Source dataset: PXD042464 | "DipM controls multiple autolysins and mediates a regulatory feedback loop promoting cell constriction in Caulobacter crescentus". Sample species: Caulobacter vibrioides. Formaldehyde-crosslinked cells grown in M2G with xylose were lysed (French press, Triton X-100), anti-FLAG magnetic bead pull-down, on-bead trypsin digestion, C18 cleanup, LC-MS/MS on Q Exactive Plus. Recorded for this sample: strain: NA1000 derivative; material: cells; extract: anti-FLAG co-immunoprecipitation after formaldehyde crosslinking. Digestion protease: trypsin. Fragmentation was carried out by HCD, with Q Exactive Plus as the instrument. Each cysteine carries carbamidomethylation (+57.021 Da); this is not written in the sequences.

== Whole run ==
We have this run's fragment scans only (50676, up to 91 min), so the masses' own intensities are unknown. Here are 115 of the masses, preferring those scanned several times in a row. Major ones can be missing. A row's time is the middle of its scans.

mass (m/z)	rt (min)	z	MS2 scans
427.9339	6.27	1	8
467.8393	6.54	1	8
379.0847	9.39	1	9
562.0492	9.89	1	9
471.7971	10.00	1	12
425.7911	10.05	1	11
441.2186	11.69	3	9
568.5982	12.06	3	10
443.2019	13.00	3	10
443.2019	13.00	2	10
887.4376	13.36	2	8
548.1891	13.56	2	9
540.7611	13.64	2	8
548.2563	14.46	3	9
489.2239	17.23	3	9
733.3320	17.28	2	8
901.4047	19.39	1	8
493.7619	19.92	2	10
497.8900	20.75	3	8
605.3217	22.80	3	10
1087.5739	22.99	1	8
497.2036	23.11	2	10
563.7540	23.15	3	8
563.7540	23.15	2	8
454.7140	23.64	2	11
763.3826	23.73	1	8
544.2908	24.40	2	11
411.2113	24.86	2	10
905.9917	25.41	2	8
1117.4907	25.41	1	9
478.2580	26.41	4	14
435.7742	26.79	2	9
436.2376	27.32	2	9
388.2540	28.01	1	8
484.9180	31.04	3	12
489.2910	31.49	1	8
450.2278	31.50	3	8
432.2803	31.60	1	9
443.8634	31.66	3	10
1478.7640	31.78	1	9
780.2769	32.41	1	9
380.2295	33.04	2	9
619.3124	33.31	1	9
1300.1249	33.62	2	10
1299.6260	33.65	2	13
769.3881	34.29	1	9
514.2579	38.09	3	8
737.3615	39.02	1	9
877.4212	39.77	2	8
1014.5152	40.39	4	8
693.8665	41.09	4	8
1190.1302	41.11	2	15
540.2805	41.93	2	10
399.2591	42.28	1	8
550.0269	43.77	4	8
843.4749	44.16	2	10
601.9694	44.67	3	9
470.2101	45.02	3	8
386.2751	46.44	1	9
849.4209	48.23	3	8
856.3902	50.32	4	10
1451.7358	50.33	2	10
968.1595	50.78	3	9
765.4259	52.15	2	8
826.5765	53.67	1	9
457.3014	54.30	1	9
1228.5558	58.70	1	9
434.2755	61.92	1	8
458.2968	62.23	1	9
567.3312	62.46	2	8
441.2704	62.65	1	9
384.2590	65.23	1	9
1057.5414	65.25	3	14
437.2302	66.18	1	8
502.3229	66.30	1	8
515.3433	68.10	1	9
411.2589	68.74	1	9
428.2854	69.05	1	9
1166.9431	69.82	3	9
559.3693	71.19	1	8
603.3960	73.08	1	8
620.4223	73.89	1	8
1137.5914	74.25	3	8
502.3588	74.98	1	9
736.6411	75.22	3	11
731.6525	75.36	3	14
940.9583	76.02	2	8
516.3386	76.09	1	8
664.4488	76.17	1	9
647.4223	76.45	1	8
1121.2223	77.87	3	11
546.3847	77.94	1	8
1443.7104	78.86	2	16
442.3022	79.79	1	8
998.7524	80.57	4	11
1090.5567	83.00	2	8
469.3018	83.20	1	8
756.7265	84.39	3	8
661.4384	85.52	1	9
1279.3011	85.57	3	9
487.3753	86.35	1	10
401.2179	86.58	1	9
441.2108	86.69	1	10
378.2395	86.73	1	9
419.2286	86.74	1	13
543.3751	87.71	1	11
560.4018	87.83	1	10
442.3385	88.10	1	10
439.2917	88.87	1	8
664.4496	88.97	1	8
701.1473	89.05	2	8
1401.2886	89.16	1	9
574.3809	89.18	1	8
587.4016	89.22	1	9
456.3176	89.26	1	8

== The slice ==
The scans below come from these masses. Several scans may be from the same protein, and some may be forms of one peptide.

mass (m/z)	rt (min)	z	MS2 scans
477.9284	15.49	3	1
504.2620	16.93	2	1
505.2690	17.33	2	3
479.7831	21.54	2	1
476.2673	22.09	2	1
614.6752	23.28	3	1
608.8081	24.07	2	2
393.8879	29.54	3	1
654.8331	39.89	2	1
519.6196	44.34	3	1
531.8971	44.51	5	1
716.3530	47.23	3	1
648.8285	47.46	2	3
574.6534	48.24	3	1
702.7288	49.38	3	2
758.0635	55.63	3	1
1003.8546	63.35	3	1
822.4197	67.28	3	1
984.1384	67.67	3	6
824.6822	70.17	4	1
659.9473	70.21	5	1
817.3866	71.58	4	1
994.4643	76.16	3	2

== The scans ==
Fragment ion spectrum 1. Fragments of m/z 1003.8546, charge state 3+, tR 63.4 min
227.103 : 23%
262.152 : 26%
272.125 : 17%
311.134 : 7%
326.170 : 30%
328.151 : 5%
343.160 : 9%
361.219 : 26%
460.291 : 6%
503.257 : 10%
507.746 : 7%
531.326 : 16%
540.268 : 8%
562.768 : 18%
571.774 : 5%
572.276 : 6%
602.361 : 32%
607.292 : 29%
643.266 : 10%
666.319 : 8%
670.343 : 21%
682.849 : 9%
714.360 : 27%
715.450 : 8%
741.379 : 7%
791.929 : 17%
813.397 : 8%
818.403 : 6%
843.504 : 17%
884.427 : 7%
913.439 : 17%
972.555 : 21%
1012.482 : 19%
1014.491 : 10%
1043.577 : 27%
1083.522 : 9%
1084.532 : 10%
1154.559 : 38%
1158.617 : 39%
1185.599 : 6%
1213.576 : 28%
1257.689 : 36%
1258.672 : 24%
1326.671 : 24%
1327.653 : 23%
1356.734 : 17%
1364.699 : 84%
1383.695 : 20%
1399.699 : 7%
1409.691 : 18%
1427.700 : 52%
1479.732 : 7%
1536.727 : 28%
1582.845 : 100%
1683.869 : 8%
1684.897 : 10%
Top hit: RLAEAEAGDTQALTPEVVDAEQIAAVVSR
Probability: 99%
Protein: Chaperone protein ClpB (clpB, Q9A9T4)
Peaks accounted for: {"227.10": "int. PE", "262.15": "y2", "326.17": "int. PEV", "328.15": "int. TPE", "361.22": "y3", "460.29": "y4", "507.75": "b10^2+", "531.33": "y5", "540.27": "int. PEVVD", "562.77": "b11-H2O^2+", "571.77": "b11^2+", "572.28": "b11^2+ iso1", "602.36": "y6", "607.29": "b12^2+", "670.34": "b6", "714.36": "b14^2+", "715.45": "y7", "741.38": "b7", "791.93": "y15^2+", "818.40": "b16-H2O^2+", "843.50": "y8", "913.44": "b9", "972.56": "y9", "1014.49": "b10", "1043.58": "y10", "1158.62": "y11", "1213.58": "b12", "1257.69": "y12", "1326.67": "b13", "1356.73": "y13", "1409.69": "b14-H2O", "1427.70": "b14", "1582.85": "y15", "1683.87": "y16"}
Another precursor seems to contribute: AAEAQGDPIAAQAFYAEGAR/2 at m/z 1003.98, with b3 272.13, b4 343.16, y5 503.26, b7 643.27, y6 666.32, y8 884.43, y9 1012.48, y10 1083.52, y11 1154.56, y13 1364.70, y14 1479.73

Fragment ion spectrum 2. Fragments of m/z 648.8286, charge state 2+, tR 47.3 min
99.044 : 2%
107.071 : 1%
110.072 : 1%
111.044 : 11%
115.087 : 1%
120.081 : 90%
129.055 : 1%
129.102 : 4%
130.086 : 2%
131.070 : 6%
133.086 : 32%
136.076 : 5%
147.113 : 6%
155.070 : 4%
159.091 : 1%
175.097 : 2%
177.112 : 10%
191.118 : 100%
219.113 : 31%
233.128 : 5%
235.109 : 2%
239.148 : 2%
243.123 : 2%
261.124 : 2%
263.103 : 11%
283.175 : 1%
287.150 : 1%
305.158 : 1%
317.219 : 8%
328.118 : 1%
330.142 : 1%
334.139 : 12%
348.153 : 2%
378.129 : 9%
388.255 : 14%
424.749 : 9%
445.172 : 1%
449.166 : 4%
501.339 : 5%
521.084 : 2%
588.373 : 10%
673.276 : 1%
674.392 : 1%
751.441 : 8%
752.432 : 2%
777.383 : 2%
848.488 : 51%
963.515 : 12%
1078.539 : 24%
Top hit: AFDDPYSLAGLK
Probability: 99%
Protein: Uncharacterized protein (CCNA_03889, A0A0H3ICS0)
Peaks accounted for: {"120.08": "Imm-F", "129.10": "y1-H2O", "130.09": "y1-NH3", "136.08": "Imm-Y", "147.11": "y1", "191.12": "a2", "219.11": "b2", "233.13": "int. PY-CO", "235.11": "int. FD-CO", "261.12": "int. PY", "263.10": "int. FD", "317.22": "y3", "330.14": "int. PYS-H2O", "334.14": "b3", "348.15": "int. PYS", "378.13": "int. FDD", "388.26": "y4", "424.75": "y8^2+", "449.17": "b4", "501.34": "y5", "588.37": "y6", "751.44": "y7", "848.49": "y8", "963.52": "y9", "1078.54": "y10"}

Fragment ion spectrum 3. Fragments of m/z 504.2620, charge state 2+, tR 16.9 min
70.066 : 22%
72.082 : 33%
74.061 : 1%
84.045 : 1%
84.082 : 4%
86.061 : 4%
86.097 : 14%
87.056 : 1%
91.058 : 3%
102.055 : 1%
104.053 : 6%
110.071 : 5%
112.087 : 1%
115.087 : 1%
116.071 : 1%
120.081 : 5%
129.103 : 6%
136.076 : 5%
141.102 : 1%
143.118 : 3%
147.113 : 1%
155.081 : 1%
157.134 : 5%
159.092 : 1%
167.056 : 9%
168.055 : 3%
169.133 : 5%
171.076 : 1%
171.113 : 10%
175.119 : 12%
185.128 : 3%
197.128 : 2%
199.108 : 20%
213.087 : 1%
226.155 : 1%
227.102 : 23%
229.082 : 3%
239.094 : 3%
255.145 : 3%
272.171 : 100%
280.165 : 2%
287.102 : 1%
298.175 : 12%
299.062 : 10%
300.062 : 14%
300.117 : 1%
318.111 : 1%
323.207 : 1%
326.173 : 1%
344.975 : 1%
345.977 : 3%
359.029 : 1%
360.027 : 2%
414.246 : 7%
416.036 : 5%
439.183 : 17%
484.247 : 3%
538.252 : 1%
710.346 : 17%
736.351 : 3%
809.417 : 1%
Top hit: TPVPEPDPR
Probability: 99%
Protein: Glutathione hydrolase proenzyme (CCNA_00103, A0A0H3C2R7)
Peaks accounted for: {"70.07": "Imm-P", "72.08": "Imm-V", "74.06": "a1", "84.05": "Imm-E-H2O", "102.06": "Imm-E", "112.09": "Imm-R-NH3", "169.13": "int. PV-CO", "171.11": "a2", "175.12": "y1", "197.13": "int. PV", "199.11": "b2", "213.09": "int. PD", "227.10": "int. PE", "255.15": "y2-NH3", "272.17": "y2", "280.17": "b3-H2O", "298.18": "b3", "326.17": "int. VPE", "439.18": "int. PEPD", "484.25": "y4", "710.35": "y6", "736.35": "b7", "809.42": "y7"}

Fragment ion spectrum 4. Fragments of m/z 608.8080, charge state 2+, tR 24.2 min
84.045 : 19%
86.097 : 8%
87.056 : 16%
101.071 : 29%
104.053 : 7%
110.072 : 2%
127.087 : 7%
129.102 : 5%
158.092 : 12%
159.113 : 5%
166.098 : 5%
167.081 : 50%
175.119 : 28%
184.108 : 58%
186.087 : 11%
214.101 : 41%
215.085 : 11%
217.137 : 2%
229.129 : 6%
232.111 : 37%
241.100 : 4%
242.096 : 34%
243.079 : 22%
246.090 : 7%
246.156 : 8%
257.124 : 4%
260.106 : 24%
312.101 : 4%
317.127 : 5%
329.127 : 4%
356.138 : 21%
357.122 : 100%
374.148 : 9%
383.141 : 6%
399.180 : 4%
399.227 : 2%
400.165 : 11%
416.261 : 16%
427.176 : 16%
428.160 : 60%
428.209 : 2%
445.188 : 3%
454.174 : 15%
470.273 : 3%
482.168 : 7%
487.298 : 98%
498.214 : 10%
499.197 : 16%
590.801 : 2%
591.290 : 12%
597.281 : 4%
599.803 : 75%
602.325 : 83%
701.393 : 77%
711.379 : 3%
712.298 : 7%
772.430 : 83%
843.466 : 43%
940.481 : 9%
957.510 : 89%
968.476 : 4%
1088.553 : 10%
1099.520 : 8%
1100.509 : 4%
Top hit: QMNAAVDAGLAR
Probability: 99%
Protein: Uncharacterized protein (CCNA_03889, A0A0H3ICS0)
Peaks accounted for: {"84.05": "Imm-Q-NH3", "86.10": "Imm-L/I", "87.06": "Imm-N", "101.07": "a1", "104.05": "Imm-M", "158.09": "y1-NH3", "175.12": "y1", "186.09": "int. NA", "229.13": "y2-NH3", "232.11": "a2", "242.10": "b2-H2O", "243.08": "b2-NH3", "246.09": "int. MN", "246.16": "y2", "257.12": "int. NAA", "260.11": "b2", "317.13": "int. MNA", "356.14": "b3-H2O", "357.12": "b3-NH3", "374.15": "b3", "416.26": "y4", "427.18": "b4-H2O", "428.16": "b4-NH3", "445.19": "b4", "470.27": "y5-NH3", "487.30": "y5", "498.21": "b5-H2O", "499.20": "b5-NH3", "597.28": "b6-H2O", "599.80": "parent-H2O^2+", "602.33": "y6", "701.39": "y7", "772.43": "y8", "843.47": "y9", "940.48": "y10-NH3", "957.51": "y10", "1088.55": "y11"}

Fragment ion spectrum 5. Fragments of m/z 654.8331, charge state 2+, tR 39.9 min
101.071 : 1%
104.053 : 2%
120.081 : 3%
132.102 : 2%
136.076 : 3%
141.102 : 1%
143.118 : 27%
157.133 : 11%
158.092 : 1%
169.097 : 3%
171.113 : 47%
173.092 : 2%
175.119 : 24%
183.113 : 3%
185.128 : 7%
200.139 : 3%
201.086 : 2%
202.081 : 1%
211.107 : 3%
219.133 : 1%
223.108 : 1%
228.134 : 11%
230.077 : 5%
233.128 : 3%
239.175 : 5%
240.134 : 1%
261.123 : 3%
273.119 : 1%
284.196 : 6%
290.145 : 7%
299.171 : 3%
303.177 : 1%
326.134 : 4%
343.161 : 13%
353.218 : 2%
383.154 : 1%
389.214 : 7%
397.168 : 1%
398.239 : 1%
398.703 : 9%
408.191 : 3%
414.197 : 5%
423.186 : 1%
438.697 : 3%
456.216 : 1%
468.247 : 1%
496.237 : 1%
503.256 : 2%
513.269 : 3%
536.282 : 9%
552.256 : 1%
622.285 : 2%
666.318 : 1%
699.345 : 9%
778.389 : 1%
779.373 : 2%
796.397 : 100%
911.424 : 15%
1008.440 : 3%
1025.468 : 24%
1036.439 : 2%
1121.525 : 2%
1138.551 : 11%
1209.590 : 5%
Top hit: VALNDPYFVDR
Probability: 99%
Protein: Citrate synthase (CCNA_01983, A0A0H3C985)
Peaks accounted for: {"120.08": "Imm-F", "136.08": "Imm-Y", "143.12": "a2", "157.13": "int. AL-CO", "158.09": "y1-NH3", "171.11": "b2", "175.12": "y1", "185.13": "int. AL", "200.14": "int. LN-CO", "202.08": "int. ND-CO", "228.13": "int. LN", "230.08": "int. ND", "233.13": "int. PY-CO", "261.12": "int. PY", "273.12": "y2-NH3", "284.20": "b3", "290.15": "y2", "299.17": "int. ALN", "343.16": "int. LND", "389.21": "y3", "398.24": "b4", "398.70": "y6^2+", "408.19": "int. PYF", "414.20": "int. ALND", "456.22": "y7^2+", "496.24": "b5-NH3", "513.27": "b5", "536.28": "y4", "622.29": "int. PYFVD", "699.35": "y5", "778.39": "y6-H2O", "779.37": "y6-NH3", "796.40": "y6", "911.42": "y7", "1008.44": "y8-NH3", "1025.47": "y8", "1121.53": "y9-NH3", "1138.55": "y9", "1209.59": "y10"}

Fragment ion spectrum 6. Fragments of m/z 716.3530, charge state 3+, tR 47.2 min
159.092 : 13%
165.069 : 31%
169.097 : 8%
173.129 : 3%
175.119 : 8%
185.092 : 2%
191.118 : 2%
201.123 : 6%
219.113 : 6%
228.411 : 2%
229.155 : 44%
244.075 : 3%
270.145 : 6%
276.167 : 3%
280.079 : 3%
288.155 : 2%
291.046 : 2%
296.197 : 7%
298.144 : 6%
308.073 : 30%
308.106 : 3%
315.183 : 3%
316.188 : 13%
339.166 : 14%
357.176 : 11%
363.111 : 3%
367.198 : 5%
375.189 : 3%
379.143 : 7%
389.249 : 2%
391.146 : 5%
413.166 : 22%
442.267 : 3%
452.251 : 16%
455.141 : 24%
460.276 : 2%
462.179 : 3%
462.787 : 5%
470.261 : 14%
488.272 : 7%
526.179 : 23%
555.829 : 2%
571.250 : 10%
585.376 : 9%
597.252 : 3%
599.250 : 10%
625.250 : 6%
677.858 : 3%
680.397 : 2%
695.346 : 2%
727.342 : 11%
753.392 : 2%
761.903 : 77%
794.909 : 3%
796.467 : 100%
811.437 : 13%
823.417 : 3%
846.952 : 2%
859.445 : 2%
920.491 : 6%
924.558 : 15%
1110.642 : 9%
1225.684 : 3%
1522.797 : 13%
Top hit: M[Oxidation]CFAVPAEDWKPNPVLTR
Probability: 99%
Protein: Citrate synthase (CCNA_01983, A0A0H3C985)
Peaks accounted for: {"159.09": "Imm-W", "169.10": "int. PA", "175.12": "y1", "191.12": "int. FA-CO", "219.11": "int. FA", "244.08": "b2-CH4SO", "276.17": "y2", "280.08": "a2", "308.07": "b2", "308.11": "int. CF", "315.18": "int. WK", "379.14": "int. CFA", "389.25": "y3", "391.15": "b3-CH4SO", "413.17": "int. PAED", "455.14": "b3", "462.18": "b4-CH4SO", "462.79": "y8^2+", "526.18": "b4", "555.83": "y9^2+", "585.38": "y5", "597.25": "a5", "599.25": "int. PAEDW", "625.25": "b5", "677.86": "y11^2+", "727.34": "int. PAEDWK", "753.39": "y13-NH3^2+", "761.90": "y13^2+", "796.47": "y7", "811.44": "y14^2+", "846.95": "y15^2+", "920.49": "y16^2+", "924.56": "y8", "1110.64": "y9", "1225.68": "y10", "1522.80": "y13"}

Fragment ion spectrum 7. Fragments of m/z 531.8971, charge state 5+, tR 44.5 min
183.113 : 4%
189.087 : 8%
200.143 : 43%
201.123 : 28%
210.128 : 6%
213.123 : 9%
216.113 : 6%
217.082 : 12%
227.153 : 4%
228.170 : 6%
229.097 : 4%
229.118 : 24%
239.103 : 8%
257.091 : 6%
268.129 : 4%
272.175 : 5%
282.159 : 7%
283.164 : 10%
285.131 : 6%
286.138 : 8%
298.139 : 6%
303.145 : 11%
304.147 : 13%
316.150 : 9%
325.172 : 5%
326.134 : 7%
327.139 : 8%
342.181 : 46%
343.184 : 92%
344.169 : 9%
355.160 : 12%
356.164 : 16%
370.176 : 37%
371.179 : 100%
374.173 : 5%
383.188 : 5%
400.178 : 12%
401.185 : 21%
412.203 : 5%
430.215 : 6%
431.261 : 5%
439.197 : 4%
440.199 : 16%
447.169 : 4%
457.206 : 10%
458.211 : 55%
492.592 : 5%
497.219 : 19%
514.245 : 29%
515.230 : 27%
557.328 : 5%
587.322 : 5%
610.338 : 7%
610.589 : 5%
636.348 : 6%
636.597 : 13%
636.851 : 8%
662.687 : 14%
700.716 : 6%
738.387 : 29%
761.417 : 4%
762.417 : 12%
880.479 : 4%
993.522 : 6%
Top hit: ISEVKLPEGVKPAMDRDFVIANVK
Probability: 90%
Protein: Large ribosomal subunit protein bL25 (rplY, B8GZU9)
Peaks accounted for: {"183.11": "b2-H2O", "201.12": "b2", "228.17": "y2-H2O", "431.26": "y4", "492.59": "y13^3+", "557.33": "b5", "587.32": "y16^3+", "662.69": "y18^3+", "738.39": "y13^2+", "880.48": "y16^2+", "993.52": "y18^2+"}

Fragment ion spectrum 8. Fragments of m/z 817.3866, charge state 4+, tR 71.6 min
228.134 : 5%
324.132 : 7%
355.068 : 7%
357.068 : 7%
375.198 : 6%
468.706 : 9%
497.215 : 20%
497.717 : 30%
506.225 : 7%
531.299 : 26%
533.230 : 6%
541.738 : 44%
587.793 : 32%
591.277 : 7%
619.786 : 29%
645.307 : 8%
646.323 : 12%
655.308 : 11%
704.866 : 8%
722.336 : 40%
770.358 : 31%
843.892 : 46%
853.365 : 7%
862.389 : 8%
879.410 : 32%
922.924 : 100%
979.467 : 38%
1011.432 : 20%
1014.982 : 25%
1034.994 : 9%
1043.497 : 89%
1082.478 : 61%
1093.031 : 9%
Top hit: DAHPMAVMTGAVGALSAFYSDSINVDDARER
Probability: 99%
Protein: Citrate synthase (CCNA_01983, A0A0H3C985)
Peaks accounted for: {"228.13": "int. IN", "324.13": "b3", "468.71": "b9-H2O^2+", "497.22": "b10-H2O^2+", "506.23": "b10^2+", "531.30": "y4", "541.74": "b11^2+", "587.79": "y10^2+", "591.28": "b12^2+", "619.79": "b13^2+", "645.31": "y11^2+", "646.32": "y5", "655.31": "b14^2+", "722.34": "b7", "770.36": "y13^2+", "843.89": "y14^2+", "853.37": "b8", "879.41": "y15^2+", "922.92": "y16^2+", "979.47": "y17^2+", "1011.43": "b10", "1014.98": "y18^2+", "1034.99": "y19-NH3^2+", "1043.50": "y19^2+", "1082.48": "b11", "1093.03": "y20^2+"}

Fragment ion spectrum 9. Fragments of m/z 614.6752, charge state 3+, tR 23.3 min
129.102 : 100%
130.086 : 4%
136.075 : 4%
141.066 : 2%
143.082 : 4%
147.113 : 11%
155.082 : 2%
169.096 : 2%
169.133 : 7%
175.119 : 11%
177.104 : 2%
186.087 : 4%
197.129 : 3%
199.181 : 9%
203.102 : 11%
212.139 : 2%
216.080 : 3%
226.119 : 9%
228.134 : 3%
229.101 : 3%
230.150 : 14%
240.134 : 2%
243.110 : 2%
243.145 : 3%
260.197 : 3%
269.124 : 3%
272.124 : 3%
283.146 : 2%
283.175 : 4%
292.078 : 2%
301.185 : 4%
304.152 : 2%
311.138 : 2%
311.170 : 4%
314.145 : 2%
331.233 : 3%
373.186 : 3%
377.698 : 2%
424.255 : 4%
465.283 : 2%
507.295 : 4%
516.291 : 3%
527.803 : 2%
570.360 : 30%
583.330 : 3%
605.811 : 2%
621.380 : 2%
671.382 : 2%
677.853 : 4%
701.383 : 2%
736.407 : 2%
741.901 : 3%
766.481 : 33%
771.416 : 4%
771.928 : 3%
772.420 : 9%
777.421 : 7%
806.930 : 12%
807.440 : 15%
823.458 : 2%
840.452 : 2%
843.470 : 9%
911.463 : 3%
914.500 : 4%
Top hit: TKAAEADFNKPVPAAALK
Probability: 90%
Protein: Beta-galactosidase (CCNA_02891, A0A0H3CBS5)
Peaks accounted for: {"129.10": "y1-H2O", "130.09": "y1-NH3", "147.11": "y1", "212.14": "b2-H2O", "230.15": "b2", "240.13": "int. PAA", "260.20": "y2", "272.12": "int. AAE", "283.18": "b3-H2O", "301.19": "b3", "311.17": "int. PAAA", "331.23": "y3", "424.26": "int. PAAAL", "507.30": "int. PVPAAA", "570.36": "y6", "671.38": "y13^2+", "766.48": "y8", "771.42": "y15^2+", "806.93": "y16^2+"}

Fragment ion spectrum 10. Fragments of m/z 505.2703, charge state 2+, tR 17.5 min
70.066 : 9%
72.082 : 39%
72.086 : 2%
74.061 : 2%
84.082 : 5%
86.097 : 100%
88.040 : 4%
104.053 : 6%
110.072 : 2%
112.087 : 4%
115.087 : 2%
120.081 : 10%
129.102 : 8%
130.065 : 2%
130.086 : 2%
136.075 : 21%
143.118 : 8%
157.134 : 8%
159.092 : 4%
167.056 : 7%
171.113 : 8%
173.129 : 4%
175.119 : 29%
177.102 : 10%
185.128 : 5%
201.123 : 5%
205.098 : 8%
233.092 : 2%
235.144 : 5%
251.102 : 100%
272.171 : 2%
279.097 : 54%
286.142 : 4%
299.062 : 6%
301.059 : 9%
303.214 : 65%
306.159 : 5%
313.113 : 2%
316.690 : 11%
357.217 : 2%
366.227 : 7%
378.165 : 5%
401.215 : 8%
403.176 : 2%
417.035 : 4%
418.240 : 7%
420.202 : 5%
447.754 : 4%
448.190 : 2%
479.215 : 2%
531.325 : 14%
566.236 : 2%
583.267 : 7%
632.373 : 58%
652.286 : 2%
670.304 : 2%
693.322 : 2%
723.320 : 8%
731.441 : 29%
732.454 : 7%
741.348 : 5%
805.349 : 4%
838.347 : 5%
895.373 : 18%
Top hit: DYVTLDKR
Probability: 99%
Protein: Citrate synthase (CCNA_01983, A0A0H3C985)
Peaks accounted for: {"72.08": "Imm-V", "74.06": "Imm-T", "84.08": "Imm-K-NH3", "86.10": "Imm-L/I", "88.04": "a1", "112.09": "Imm-R-NH3", "136.08": "Imm-Y", "173.13": "int. VT-CO", "175.12": "y1", "201.12": "int. VT", "251.10": "a2", "279.10": "b2", "303.21": "y2", "316.69": "y5^2+", "357.22": "y6-H2O^2+", "366.23": "y6^2+", "378.17": "b3", "401.22": "y3-NH3", "418.24": "y3", "447.75": "y7^2+", "479.22": "b4", "531.33": "y4", "632.37": "y5", "731.44": "y6"}

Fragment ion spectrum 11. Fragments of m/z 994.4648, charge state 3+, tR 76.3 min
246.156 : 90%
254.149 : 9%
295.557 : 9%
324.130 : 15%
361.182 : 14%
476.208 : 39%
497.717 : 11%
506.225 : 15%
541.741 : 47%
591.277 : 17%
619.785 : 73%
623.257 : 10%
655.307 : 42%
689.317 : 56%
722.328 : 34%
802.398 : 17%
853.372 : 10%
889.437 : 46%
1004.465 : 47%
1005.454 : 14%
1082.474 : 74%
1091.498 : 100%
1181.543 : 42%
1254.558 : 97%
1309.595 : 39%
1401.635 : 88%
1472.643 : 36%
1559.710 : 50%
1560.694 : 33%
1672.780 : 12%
Compared with scan 8, the neutral mass is about 285.14 Da lighter. The peaks in common include scan 8's b7, b8, b10^2+, b11, b11^2+, b12^2+, b13^2+ and b14^2+. Moved by the same mass: that scan's y4 to 246.16 (y2 here), y5 to 361.18 (y3 here).
Top hit: DAHPMAVMTGAVGALSAFYSDSINVDDAR
Probability: 99%
Protein: Citrate synthase (CCNA_01983, A0A0H3C985)
Peaks accounted for: {"246.16": "y2", "324.13": "b3", "361.18": "y3", "476.21": "y4", "506.23": "b10^2+", "541.74": "b11^2+", "591.28": "b12^2+", "619.79": "b13^2+", "623.26": "b6", "655.31": "b14^2+", "689.32": "y6", "722.33": "b7", "802.40": "y7", "853.37": "b8", "889.44": "y8", "1004.47": "y9", "1082.47": "b11", "1091.50": "y10", "1181.54": "b12", "1254.56": "y11", "1309.60": "b14", "1401.64": "y12", "1472.64": "y13", "1559.71": "y14", "1672.78": "y15"}

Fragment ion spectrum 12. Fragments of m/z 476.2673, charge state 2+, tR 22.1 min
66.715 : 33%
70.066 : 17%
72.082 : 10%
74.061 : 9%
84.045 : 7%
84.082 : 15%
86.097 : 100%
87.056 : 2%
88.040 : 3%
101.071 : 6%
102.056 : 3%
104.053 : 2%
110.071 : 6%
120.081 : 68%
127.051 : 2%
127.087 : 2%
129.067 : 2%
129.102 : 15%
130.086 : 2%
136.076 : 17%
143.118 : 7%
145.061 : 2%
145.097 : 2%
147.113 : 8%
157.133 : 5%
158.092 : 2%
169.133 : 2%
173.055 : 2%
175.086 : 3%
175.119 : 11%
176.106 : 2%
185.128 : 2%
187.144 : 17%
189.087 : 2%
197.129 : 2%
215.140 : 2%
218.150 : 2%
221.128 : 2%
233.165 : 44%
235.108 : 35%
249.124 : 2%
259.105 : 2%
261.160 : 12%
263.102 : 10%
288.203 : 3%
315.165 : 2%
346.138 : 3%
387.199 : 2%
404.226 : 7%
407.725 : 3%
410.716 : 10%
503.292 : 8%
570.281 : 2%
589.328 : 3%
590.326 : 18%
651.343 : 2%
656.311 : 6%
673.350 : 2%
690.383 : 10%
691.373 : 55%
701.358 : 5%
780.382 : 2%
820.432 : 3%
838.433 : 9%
Top hit: LFTSVQTR
Probability: 99%
Protein: 2,3-bisphosphoglycerate-dependent phosphoglycerate mutase (gpmA, B8GYN6)
Peaks accounted for: {"72.08": "Imm-V", "74.06": "Imm-T", "84.05": "Imm-Q-NH3", "86.10": "Imm-L/I", "101.07": "Imm-Q", "120.08": "Imm-F", "158.09": "y1-NH3", "175.12": "y1", "189.09": "int. TS", "221.13": "int. FT-CO", "233.17": "a2", "249.12": "int. FT", "261.16": "b2", "315.17": "int. SVQ", "387.20": "y3-NH3", "404.23": "y3", "410.72": "y7-H2O^2+", "503.29": "y4", "590.33": "y5", "691.37": "y6", "820.43": "y7-H2O", "838.43": "y7"}

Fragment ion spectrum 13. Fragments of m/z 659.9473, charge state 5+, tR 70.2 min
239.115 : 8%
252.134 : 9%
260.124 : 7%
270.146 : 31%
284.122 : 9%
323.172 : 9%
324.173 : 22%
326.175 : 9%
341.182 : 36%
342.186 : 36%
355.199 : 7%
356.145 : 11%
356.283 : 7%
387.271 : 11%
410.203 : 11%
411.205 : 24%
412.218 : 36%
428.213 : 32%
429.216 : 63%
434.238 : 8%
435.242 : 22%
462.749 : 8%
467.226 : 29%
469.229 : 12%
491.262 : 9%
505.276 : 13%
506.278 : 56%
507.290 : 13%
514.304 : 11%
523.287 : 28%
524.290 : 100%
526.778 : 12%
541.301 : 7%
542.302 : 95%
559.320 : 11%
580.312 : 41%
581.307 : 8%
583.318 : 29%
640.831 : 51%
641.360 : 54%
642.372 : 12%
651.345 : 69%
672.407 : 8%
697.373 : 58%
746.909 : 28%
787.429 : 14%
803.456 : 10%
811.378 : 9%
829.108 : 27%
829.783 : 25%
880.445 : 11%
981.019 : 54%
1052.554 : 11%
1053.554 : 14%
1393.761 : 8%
Top hit: HTVELACPADKIPEELVIDLAGHDIGDVIR
Probability: 99%
Protein: Large ribosomal subunit protein bL25 (rplY, B8GZU9)
Peaks accounted for: {"239.12": "b2", "284.12": "int. PAD", "326.18": "b6^2+", "356.15": "int. PEE", "387.27": "y3", "412.22": "int. PADK", "462.75": "y8^2+", "467.23": "b4", "469.23": "int. IPEE", "491.26": "y9^2+", "526.78": "y10^2+", "541.30": "y5-H2O", "542.30": "y5-NH3", "559.32": "y5", "580.31": "b5", "583.32": "y11^2+", "640.83": "y12^2+", "651.35": "b6", "672.41": "y6", "697.37": "y13^2+", "746.91": "y14^2+", "787.43": "y7", "803.46": "y15^2+", "811.38": "b7", "829.11": "y23^3+", "981.02": "y18^2+", "1052.55": "y10", "1053.55": "y29^3+", "1393.76": "y13"}

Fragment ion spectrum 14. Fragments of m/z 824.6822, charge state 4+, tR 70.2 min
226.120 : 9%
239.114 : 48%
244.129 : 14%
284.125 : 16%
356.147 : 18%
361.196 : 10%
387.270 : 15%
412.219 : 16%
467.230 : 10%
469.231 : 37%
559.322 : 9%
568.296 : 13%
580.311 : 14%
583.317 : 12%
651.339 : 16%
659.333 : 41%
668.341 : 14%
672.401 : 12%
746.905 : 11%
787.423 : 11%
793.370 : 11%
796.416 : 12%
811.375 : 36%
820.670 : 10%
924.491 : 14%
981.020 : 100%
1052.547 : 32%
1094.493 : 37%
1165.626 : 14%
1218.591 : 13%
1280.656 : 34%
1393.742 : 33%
The same neutral mass as scan 13, at another charge and at about the same time. Recurring here: that scan's y5, y6, y7, y10, y11^2+, y13, y14^2+ and y18^2+.
Top hit: HTVELACPADKIPEELVIDLAGHDIGDVIR
Probability: 99%
Protein: Large ribosomal subunit protein bL25 (rplY, B8GZU9)
Peaks accounted for: {"239.11": "b2", "244.13": "int. DK", "284.13": "int. PAD", "356.15": "int. PEE", "387.27": "y3", "412.22": "int. PADK", "467.23": "b4", "469.23": "int. IPEE", "559.32": "y5", "568.30": "int. PEELV", "580.31": "b5", "583.32": "y11^2+", "651.34": "b6", "659.33": "b12-H2O^2+", "668.34": "b12^2+", "672.40": "y6", "746.91": "y14^2+", "787.42": "y7", "793.37": "b7-H2O", "811.38": "b7", "924.49": "y8", "981.02": "y18^2+", "1052.55": "y10", "1094.49": "b10", "1165.63": "y11", "1280.66": "y12", "1393.74": "y13"}

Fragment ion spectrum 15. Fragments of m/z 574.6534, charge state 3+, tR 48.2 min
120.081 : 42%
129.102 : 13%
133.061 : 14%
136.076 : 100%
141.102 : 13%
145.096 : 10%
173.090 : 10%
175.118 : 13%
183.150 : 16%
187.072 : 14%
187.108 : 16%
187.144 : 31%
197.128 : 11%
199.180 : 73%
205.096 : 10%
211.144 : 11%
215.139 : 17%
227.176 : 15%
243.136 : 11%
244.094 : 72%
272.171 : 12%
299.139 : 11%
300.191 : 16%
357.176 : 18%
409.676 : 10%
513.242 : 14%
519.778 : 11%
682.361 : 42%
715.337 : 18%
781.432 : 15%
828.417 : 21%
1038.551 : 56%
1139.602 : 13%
Top hit: LLDQLTPLITTHDGGK
Probability: 90%
Protein: Beta-galactosidase (CCNA_02891, A0A0H3CBS5)
Peaks accounted for: {"129.10": "y1-H2O", "187.11": "y2-NH3", "199.18": "a2", "227.18": "b2", "299.14": "y6-NH3^2+", "357.18": "int. LDQ", "513.24": "y5", "519.78": "y10^2+", "682.36": "y13-NH3^2+", "715.34": "y7", "781.43": "b7", "828.42": "y8", "1038.55": "y10", "1139.60": "y11"}

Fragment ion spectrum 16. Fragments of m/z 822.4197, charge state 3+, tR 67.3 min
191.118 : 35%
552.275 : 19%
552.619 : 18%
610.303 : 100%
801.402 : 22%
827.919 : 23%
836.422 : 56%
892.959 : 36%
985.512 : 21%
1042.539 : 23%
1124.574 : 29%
Top hit: AFYDALLASAGFRPLFDHPSGGR
Probability: 60%
Protein: Glyoxalase family protein (CCNA_00157, A0A0H3C5B2), if the peptide is right
Peaks accounted for: {"191.12": "a2", "610.30": "y6", "827.92": "y16-NH3^2+", "836.42": "y16^2+", "892.96": "y17^2+", "1042.54": "y20^2+"}

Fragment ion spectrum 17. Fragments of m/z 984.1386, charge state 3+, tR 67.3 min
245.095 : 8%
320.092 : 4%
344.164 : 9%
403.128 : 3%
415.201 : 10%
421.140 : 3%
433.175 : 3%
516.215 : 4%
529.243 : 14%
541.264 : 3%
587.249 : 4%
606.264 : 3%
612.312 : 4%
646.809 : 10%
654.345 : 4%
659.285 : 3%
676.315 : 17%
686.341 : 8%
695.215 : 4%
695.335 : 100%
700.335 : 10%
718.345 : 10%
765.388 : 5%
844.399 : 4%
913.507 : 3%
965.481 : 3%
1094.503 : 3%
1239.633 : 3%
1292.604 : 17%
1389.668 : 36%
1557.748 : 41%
Top hit: unknown

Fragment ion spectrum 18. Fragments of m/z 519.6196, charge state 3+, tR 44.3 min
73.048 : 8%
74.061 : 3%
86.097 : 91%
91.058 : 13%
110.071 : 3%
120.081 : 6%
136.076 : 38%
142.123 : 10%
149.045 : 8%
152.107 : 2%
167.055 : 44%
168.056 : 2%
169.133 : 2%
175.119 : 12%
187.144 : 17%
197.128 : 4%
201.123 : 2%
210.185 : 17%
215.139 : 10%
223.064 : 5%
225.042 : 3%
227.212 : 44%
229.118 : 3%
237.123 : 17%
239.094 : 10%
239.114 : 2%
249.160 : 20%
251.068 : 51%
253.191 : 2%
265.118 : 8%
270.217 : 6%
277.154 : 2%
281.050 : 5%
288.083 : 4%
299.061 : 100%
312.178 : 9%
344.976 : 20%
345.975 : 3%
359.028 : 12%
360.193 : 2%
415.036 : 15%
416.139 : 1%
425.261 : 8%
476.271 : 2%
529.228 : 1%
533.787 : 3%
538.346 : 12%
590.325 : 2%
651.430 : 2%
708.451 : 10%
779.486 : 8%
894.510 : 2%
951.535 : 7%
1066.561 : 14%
Top hit: ITYIDGDAGILLHR
Probability: 99%
Protein: Citrate synthase (CCNA_01983, A0A0H3C985)
Peaks accounted for: {"74.06": "Imm-T", "86.10": "Imm-L/I", "110.07": "Imm-H", "136.08": "Imm-Y", "175.12": "y1", "187.14": "a2", "197.13": "b2-H2O", "215.14": "b2", "288.08": "int. DGD", "312.18": "y2", "360.19": "b3-H2O", "425.26": "y3", "476.27": "y9^2+", "533.79": "y10^2+", "538.35": "y4", "590.33": "y11^2+", "651.43": "y5", "708.45": "y6", "779.49": "y7", "894.51": "y8", "951.54": "y9", "1066.56": "y10"}

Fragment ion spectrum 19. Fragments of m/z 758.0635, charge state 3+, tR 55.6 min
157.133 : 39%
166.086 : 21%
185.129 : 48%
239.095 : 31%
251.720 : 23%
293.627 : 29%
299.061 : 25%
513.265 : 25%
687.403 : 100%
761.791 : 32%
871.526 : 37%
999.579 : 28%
Top hit: ALEAGAVASPDQYGALAAQEVLK
Probability: 60%
Protein: Glutathione hydrolase proenzyme (CCNA_00103, A0A0H3C2R7), if the peptide is right
Peaks accounted for: {"157.13": "a2", "185.13": "b2", "513.27": "b6", "687.40": "y6", "871.53": "y8", "999.58": "y10"}

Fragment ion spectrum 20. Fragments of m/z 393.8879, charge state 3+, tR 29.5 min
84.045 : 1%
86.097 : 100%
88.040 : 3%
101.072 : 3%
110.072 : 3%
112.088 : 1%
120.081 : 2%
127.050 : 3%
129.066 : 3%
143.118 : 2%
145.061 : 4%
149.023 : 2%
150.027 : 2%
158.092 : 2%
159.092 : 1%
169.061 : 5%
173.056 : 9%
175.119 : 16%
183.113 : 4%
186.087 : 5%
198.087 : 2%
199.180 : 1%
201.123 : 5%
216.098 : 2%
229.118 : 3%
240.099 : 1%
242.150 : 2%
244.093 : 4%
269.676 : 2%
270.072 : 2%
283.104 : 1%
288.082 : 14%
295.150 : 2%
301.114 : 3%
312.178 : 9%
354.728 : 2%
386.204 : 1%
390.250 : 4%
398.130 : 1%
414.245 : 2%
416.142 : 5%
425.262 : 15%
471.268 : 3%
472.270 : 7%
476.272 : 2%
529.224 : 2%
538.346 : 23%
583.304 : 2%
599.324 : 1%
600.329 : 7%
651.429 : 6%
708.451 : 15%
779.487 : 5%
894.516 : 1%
Against scan 18, this peptide measures about 377.20 Da lighter. Recurring here: that scan's y2, y3, y4, y5, y6, y7, y8 and y9^2+.
Top hit: IDGDAGILLHR
Probability: 99%
Protein: Citrate synthase (CCNA_01983, A0A0H3C985)
Peaks accounted for: {"86.10": "Imm-L/I", "88.04": "Imm-D", "101.07": "int. AG-CO", "110.07": "Imm-H", "112.09": "Imm-R-NH3", "129.07": "int. AG", "145.06": "int. DG-CO", "158.09": "y1-NH3", "173.06": "int. DG", "175.12": "y1", "201.12": "a2", "229.12": "b2", "242.15": "int. AGI", "244.09": "int. GDA", "269.68": "y4^2+", "288.08": "int. DGD", "295.15": "y2-NH3", "301.11": "int. GDAG", "312.18": "y2", "354.73": "y6^2+", "390.25": "y7^2+", "425.26": "y3", "476.27": "y9^2+", "529.22": "b6", "538.35": "y4", "651.43": "y5", "708.45": "y6", "779.49": "y7", "894.52": "y8"}

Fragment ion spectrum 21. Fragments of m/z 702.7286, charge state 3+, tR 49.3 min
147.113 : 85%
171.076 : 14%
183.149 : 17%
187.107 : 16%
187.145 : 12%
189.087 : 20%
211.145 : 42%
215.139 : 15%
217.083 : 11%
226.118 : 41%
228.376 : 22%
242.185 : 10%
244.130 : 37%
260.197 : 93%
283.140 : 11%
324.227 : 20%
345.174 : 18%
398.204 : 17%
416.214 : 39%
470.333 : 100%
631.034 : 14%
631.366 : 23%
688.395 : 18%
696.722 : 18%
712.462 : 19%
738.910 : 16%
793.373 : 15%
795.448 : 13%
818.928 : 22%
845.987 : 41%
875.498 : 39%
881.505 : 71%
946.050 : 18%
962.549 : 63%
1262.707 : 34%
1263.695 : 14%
Top hit: TDKATLTIGDKSYELPILK
Probability: 99%
Protein: Citrate synthase (CCNA_01983, A0A0H3C985)
Peaks accounted for: {"147.11": "y1", "183.15": "int. LP-CO", "187.15": "y3^2+", "189.09": "a2", "211.15": "int. LP", "215.14": "int. TL", "217.08": "b2", "242.19": "y2-H2O", "244.13": "int. DK", "260.20": "y2", "324.23": "int. LPI", "345.17": "b3", "398.20": "b4-H2O", "416.21": "b4", "470.33": "y4", "688.40": "y12^2+", "696.72": "parent-H2O^3+", "712.46": "y6", "738.91": "y13^2+", "818.93": "b15^2+", "845.99": "y15^2+", "881.51": "y16^2+", "962.55": "y8", "1262.71": "y11"}

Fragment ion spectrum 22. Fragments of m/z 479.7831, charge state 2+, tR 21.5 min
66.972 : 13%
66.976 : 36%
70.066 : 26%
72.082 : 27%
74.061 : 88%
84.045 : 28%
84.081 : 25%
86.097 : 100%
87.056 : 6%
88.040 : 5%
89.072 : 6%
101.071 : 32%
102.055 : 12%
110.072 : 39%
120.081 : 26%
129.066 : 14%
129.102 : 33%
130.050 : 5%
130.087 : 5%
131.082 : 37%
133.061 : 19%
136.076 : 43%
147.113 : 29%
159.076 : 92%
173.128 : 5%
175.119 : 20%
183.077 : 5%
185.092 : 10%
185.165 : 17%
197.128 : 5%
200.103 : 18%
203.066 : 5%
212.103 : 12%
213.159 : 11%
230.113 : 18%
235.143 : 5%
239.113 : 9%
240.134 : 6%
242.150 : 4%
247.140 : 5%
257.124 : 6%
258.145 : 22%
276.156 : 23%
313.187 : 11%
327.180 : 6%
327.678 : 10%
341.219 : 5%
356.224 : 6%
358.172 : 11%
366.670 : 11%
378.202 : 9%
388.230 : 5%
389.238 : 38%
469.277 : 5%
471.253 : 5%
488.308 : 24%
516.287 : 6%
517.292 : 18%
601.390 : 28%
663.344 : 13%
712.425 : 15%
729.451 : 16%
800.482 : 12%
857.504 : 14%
Top hit: TGAQIVIEK
Probability: 99%
Protein: Transcriptional regulator xylR (xylR, A0A0H3CCI6)
Peaks accounted for: {"72.08": "Imm-V", "74.06": "a1", "84.05": "Imm-E-H2O", "84.08": "Imm-K-NH3", "86.10": "Imm-L/I", "101.07": "Imm-Q", "102.06": "Imm-E", "129.07": "int. GA", "129.10": "y1-H2O", "130.09": "y1-NH3", "131.08": "a2", "147.11": "y1", "159.08": "b2", "185.17": "int. IV-CO", "200.10": "int. AQ", "212.10": "b3-H2O", "213.16": "int. IV", "230.11": "b3", "242.15": "int. QI", "257.12": "int. GAQ", "258.15": "y2-H2O", "276.16": "y2", "313.19": "int. AQI", "341.22": "int. QIV", "356.22": "y6-H2O^2+", "358.17": "b4", "389.24": "y3", "471.25": "b5", "488.31": "y4", "601.39": "y5", "712.43": "y6-NH3", "729.45": "y6", "800.48": "y7", "857.50": "y8"}

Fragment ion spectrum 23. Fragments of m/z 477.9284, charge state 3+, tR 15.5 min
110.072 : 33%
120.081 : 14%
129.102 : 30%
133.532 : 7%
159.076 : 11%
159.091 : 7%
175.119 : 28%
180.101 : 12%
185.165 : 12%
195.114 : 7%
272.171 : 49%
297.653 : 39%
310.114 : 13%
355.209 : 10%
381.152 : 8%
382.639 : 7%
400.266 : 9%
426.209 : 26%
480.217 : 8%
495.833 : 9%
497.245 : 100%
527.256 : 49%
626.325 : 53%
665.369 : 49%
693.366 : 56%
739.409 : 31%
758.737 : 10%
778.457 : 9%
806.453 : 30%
Top hit: RPGDAPVLVGDHAK
Probability: 99%
Protein: UDP-glucose 4-epimerase (CCNA_00090, A0A0H3C4G6)
Peaks accounted for: {"110.07": "Imm-H", "129.10": "y1-H2O", "297.65": "b6^2+", "310.11": "int. GDH", "355.21": "y3", "381.15": "int. GDHA", "426.21": "b4", "480.22": "b5-NH3", "497.25": "b5", "527.26": "y5", "626.33": "y6", "665.37": "a7", "693.37": "b7", "739.41": "y7", "778.46": "a8", "806.45": "b8"}

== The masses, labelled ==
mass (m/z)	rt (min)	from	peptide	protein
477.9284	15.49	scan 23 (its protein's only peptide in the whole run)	RPGDAPVLVGDHAK	UDP-glucose 4-epimerase (A0A0H3C4G6) (rests on one peptide)
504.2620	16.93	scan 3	TPVPEPDPR	Glutathione hydrolase proenzyme (A0A0H3C2R7)
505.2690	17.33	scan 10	DYVTLDKR	Citrate synthase (A0A0H3C985)
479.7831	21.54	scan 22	TGAQIVIEK	xylR
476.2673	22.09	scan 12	LFTSVQTR	gpmA
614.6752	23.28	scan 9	TKAAEADFNKPVPAAALK	Beta-galactosidase (A0A0H3CBS5)
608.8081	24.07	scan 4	QMNAAVDAGLAR	Uncharacterized protein (A0A0H3ICS0)
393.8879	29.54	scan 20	IDGDAGILLHR	Citrate synthase (A0A0H3C985)
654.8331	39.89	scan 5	VALNDPYFVDR	Citrate synthase (A0A0H3C985)
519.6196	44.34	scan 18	ITYIDGDAGILLHR	Citrate synthase (A0A0H3C985)
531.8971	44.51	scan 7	ISEVKLPEGVKPAMDRDFVIANVK	rplY
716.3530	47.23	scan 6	M[Oxidation]CFAVPAEDWKPNPVLTR	Citrate synthase (A0A0H3C985)
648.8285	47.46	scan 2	AFDDPYSLAGLK	Uncharacterized protein (A0A0H3ICS0)
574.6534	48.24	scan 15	LLDQLTPLITTHDGGK	Beta-galactosidase (A0A0H3CBS5)
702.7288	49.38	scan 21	TDKATLTIGDKSYELPILK	Citrate synthase (A0A0H3C985)
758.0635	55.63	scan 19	ALEAGAVASPDQYGALAAQEVLK (uncertain)	Glutathione hydrolase proenzyme (A0A0H3C2R7), if the peptide is right
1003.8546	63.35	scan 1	RLAEAEAGDTQALTPEVVDAEQIAAVVSR	clpB
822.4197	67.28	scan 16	AFYDALLASAGFRPLFDHPSGGR (uncertain)	Glyoxalase family protein (A0A0H3C5B2), if the peptide is right
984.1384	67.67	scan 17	unassigned	-
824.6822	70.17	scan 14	HTVELACPADKIPEELVIDLAGHDIGDVIR	rplY
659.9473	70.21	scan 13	HTVELACPADKIPEELVIDLAGHDIGDVIR	rplY
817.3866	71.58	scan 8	DAHPMAVMTGAVGALSAFYSDSINVDDARER	Citrate synthase (A0A0H3C985)
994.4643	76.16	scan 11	DAHPMAVMTGAVGALSAFYSDSINVDDAR	Citrate synthase (A0A0H3C985)

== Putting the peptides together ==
- Scans 2 and 4: 2 peptides of Uncharacterized protein (CCNA_03889, A0A0H3ICS0). These scans cover residues 69-80 and 145-156 of its 173 residues.
- Scans 5, 6, 8, 10, 11, 18, 20 and 21: 8 peptides of Citrate synthase (CCNA_01983, A0A0H3C985). These scans cover residues 2-20, 56-69, 127-157, 200-217, 344-354 and 419-426 of its 426 residues.
- Scans 7, 13 and 14: 2 peptides of Large ribosomal subunit protein bL25 (rplY, B8GZU9). These scans cover residues 130-183 of its 197 residues.
- Scans 9 and 15: 2 peptides of Beta-galactosidase (CCNA_02891, A0A0H3CBS5). These scans cover residues 303-320 and 485-500 of its 628 residues.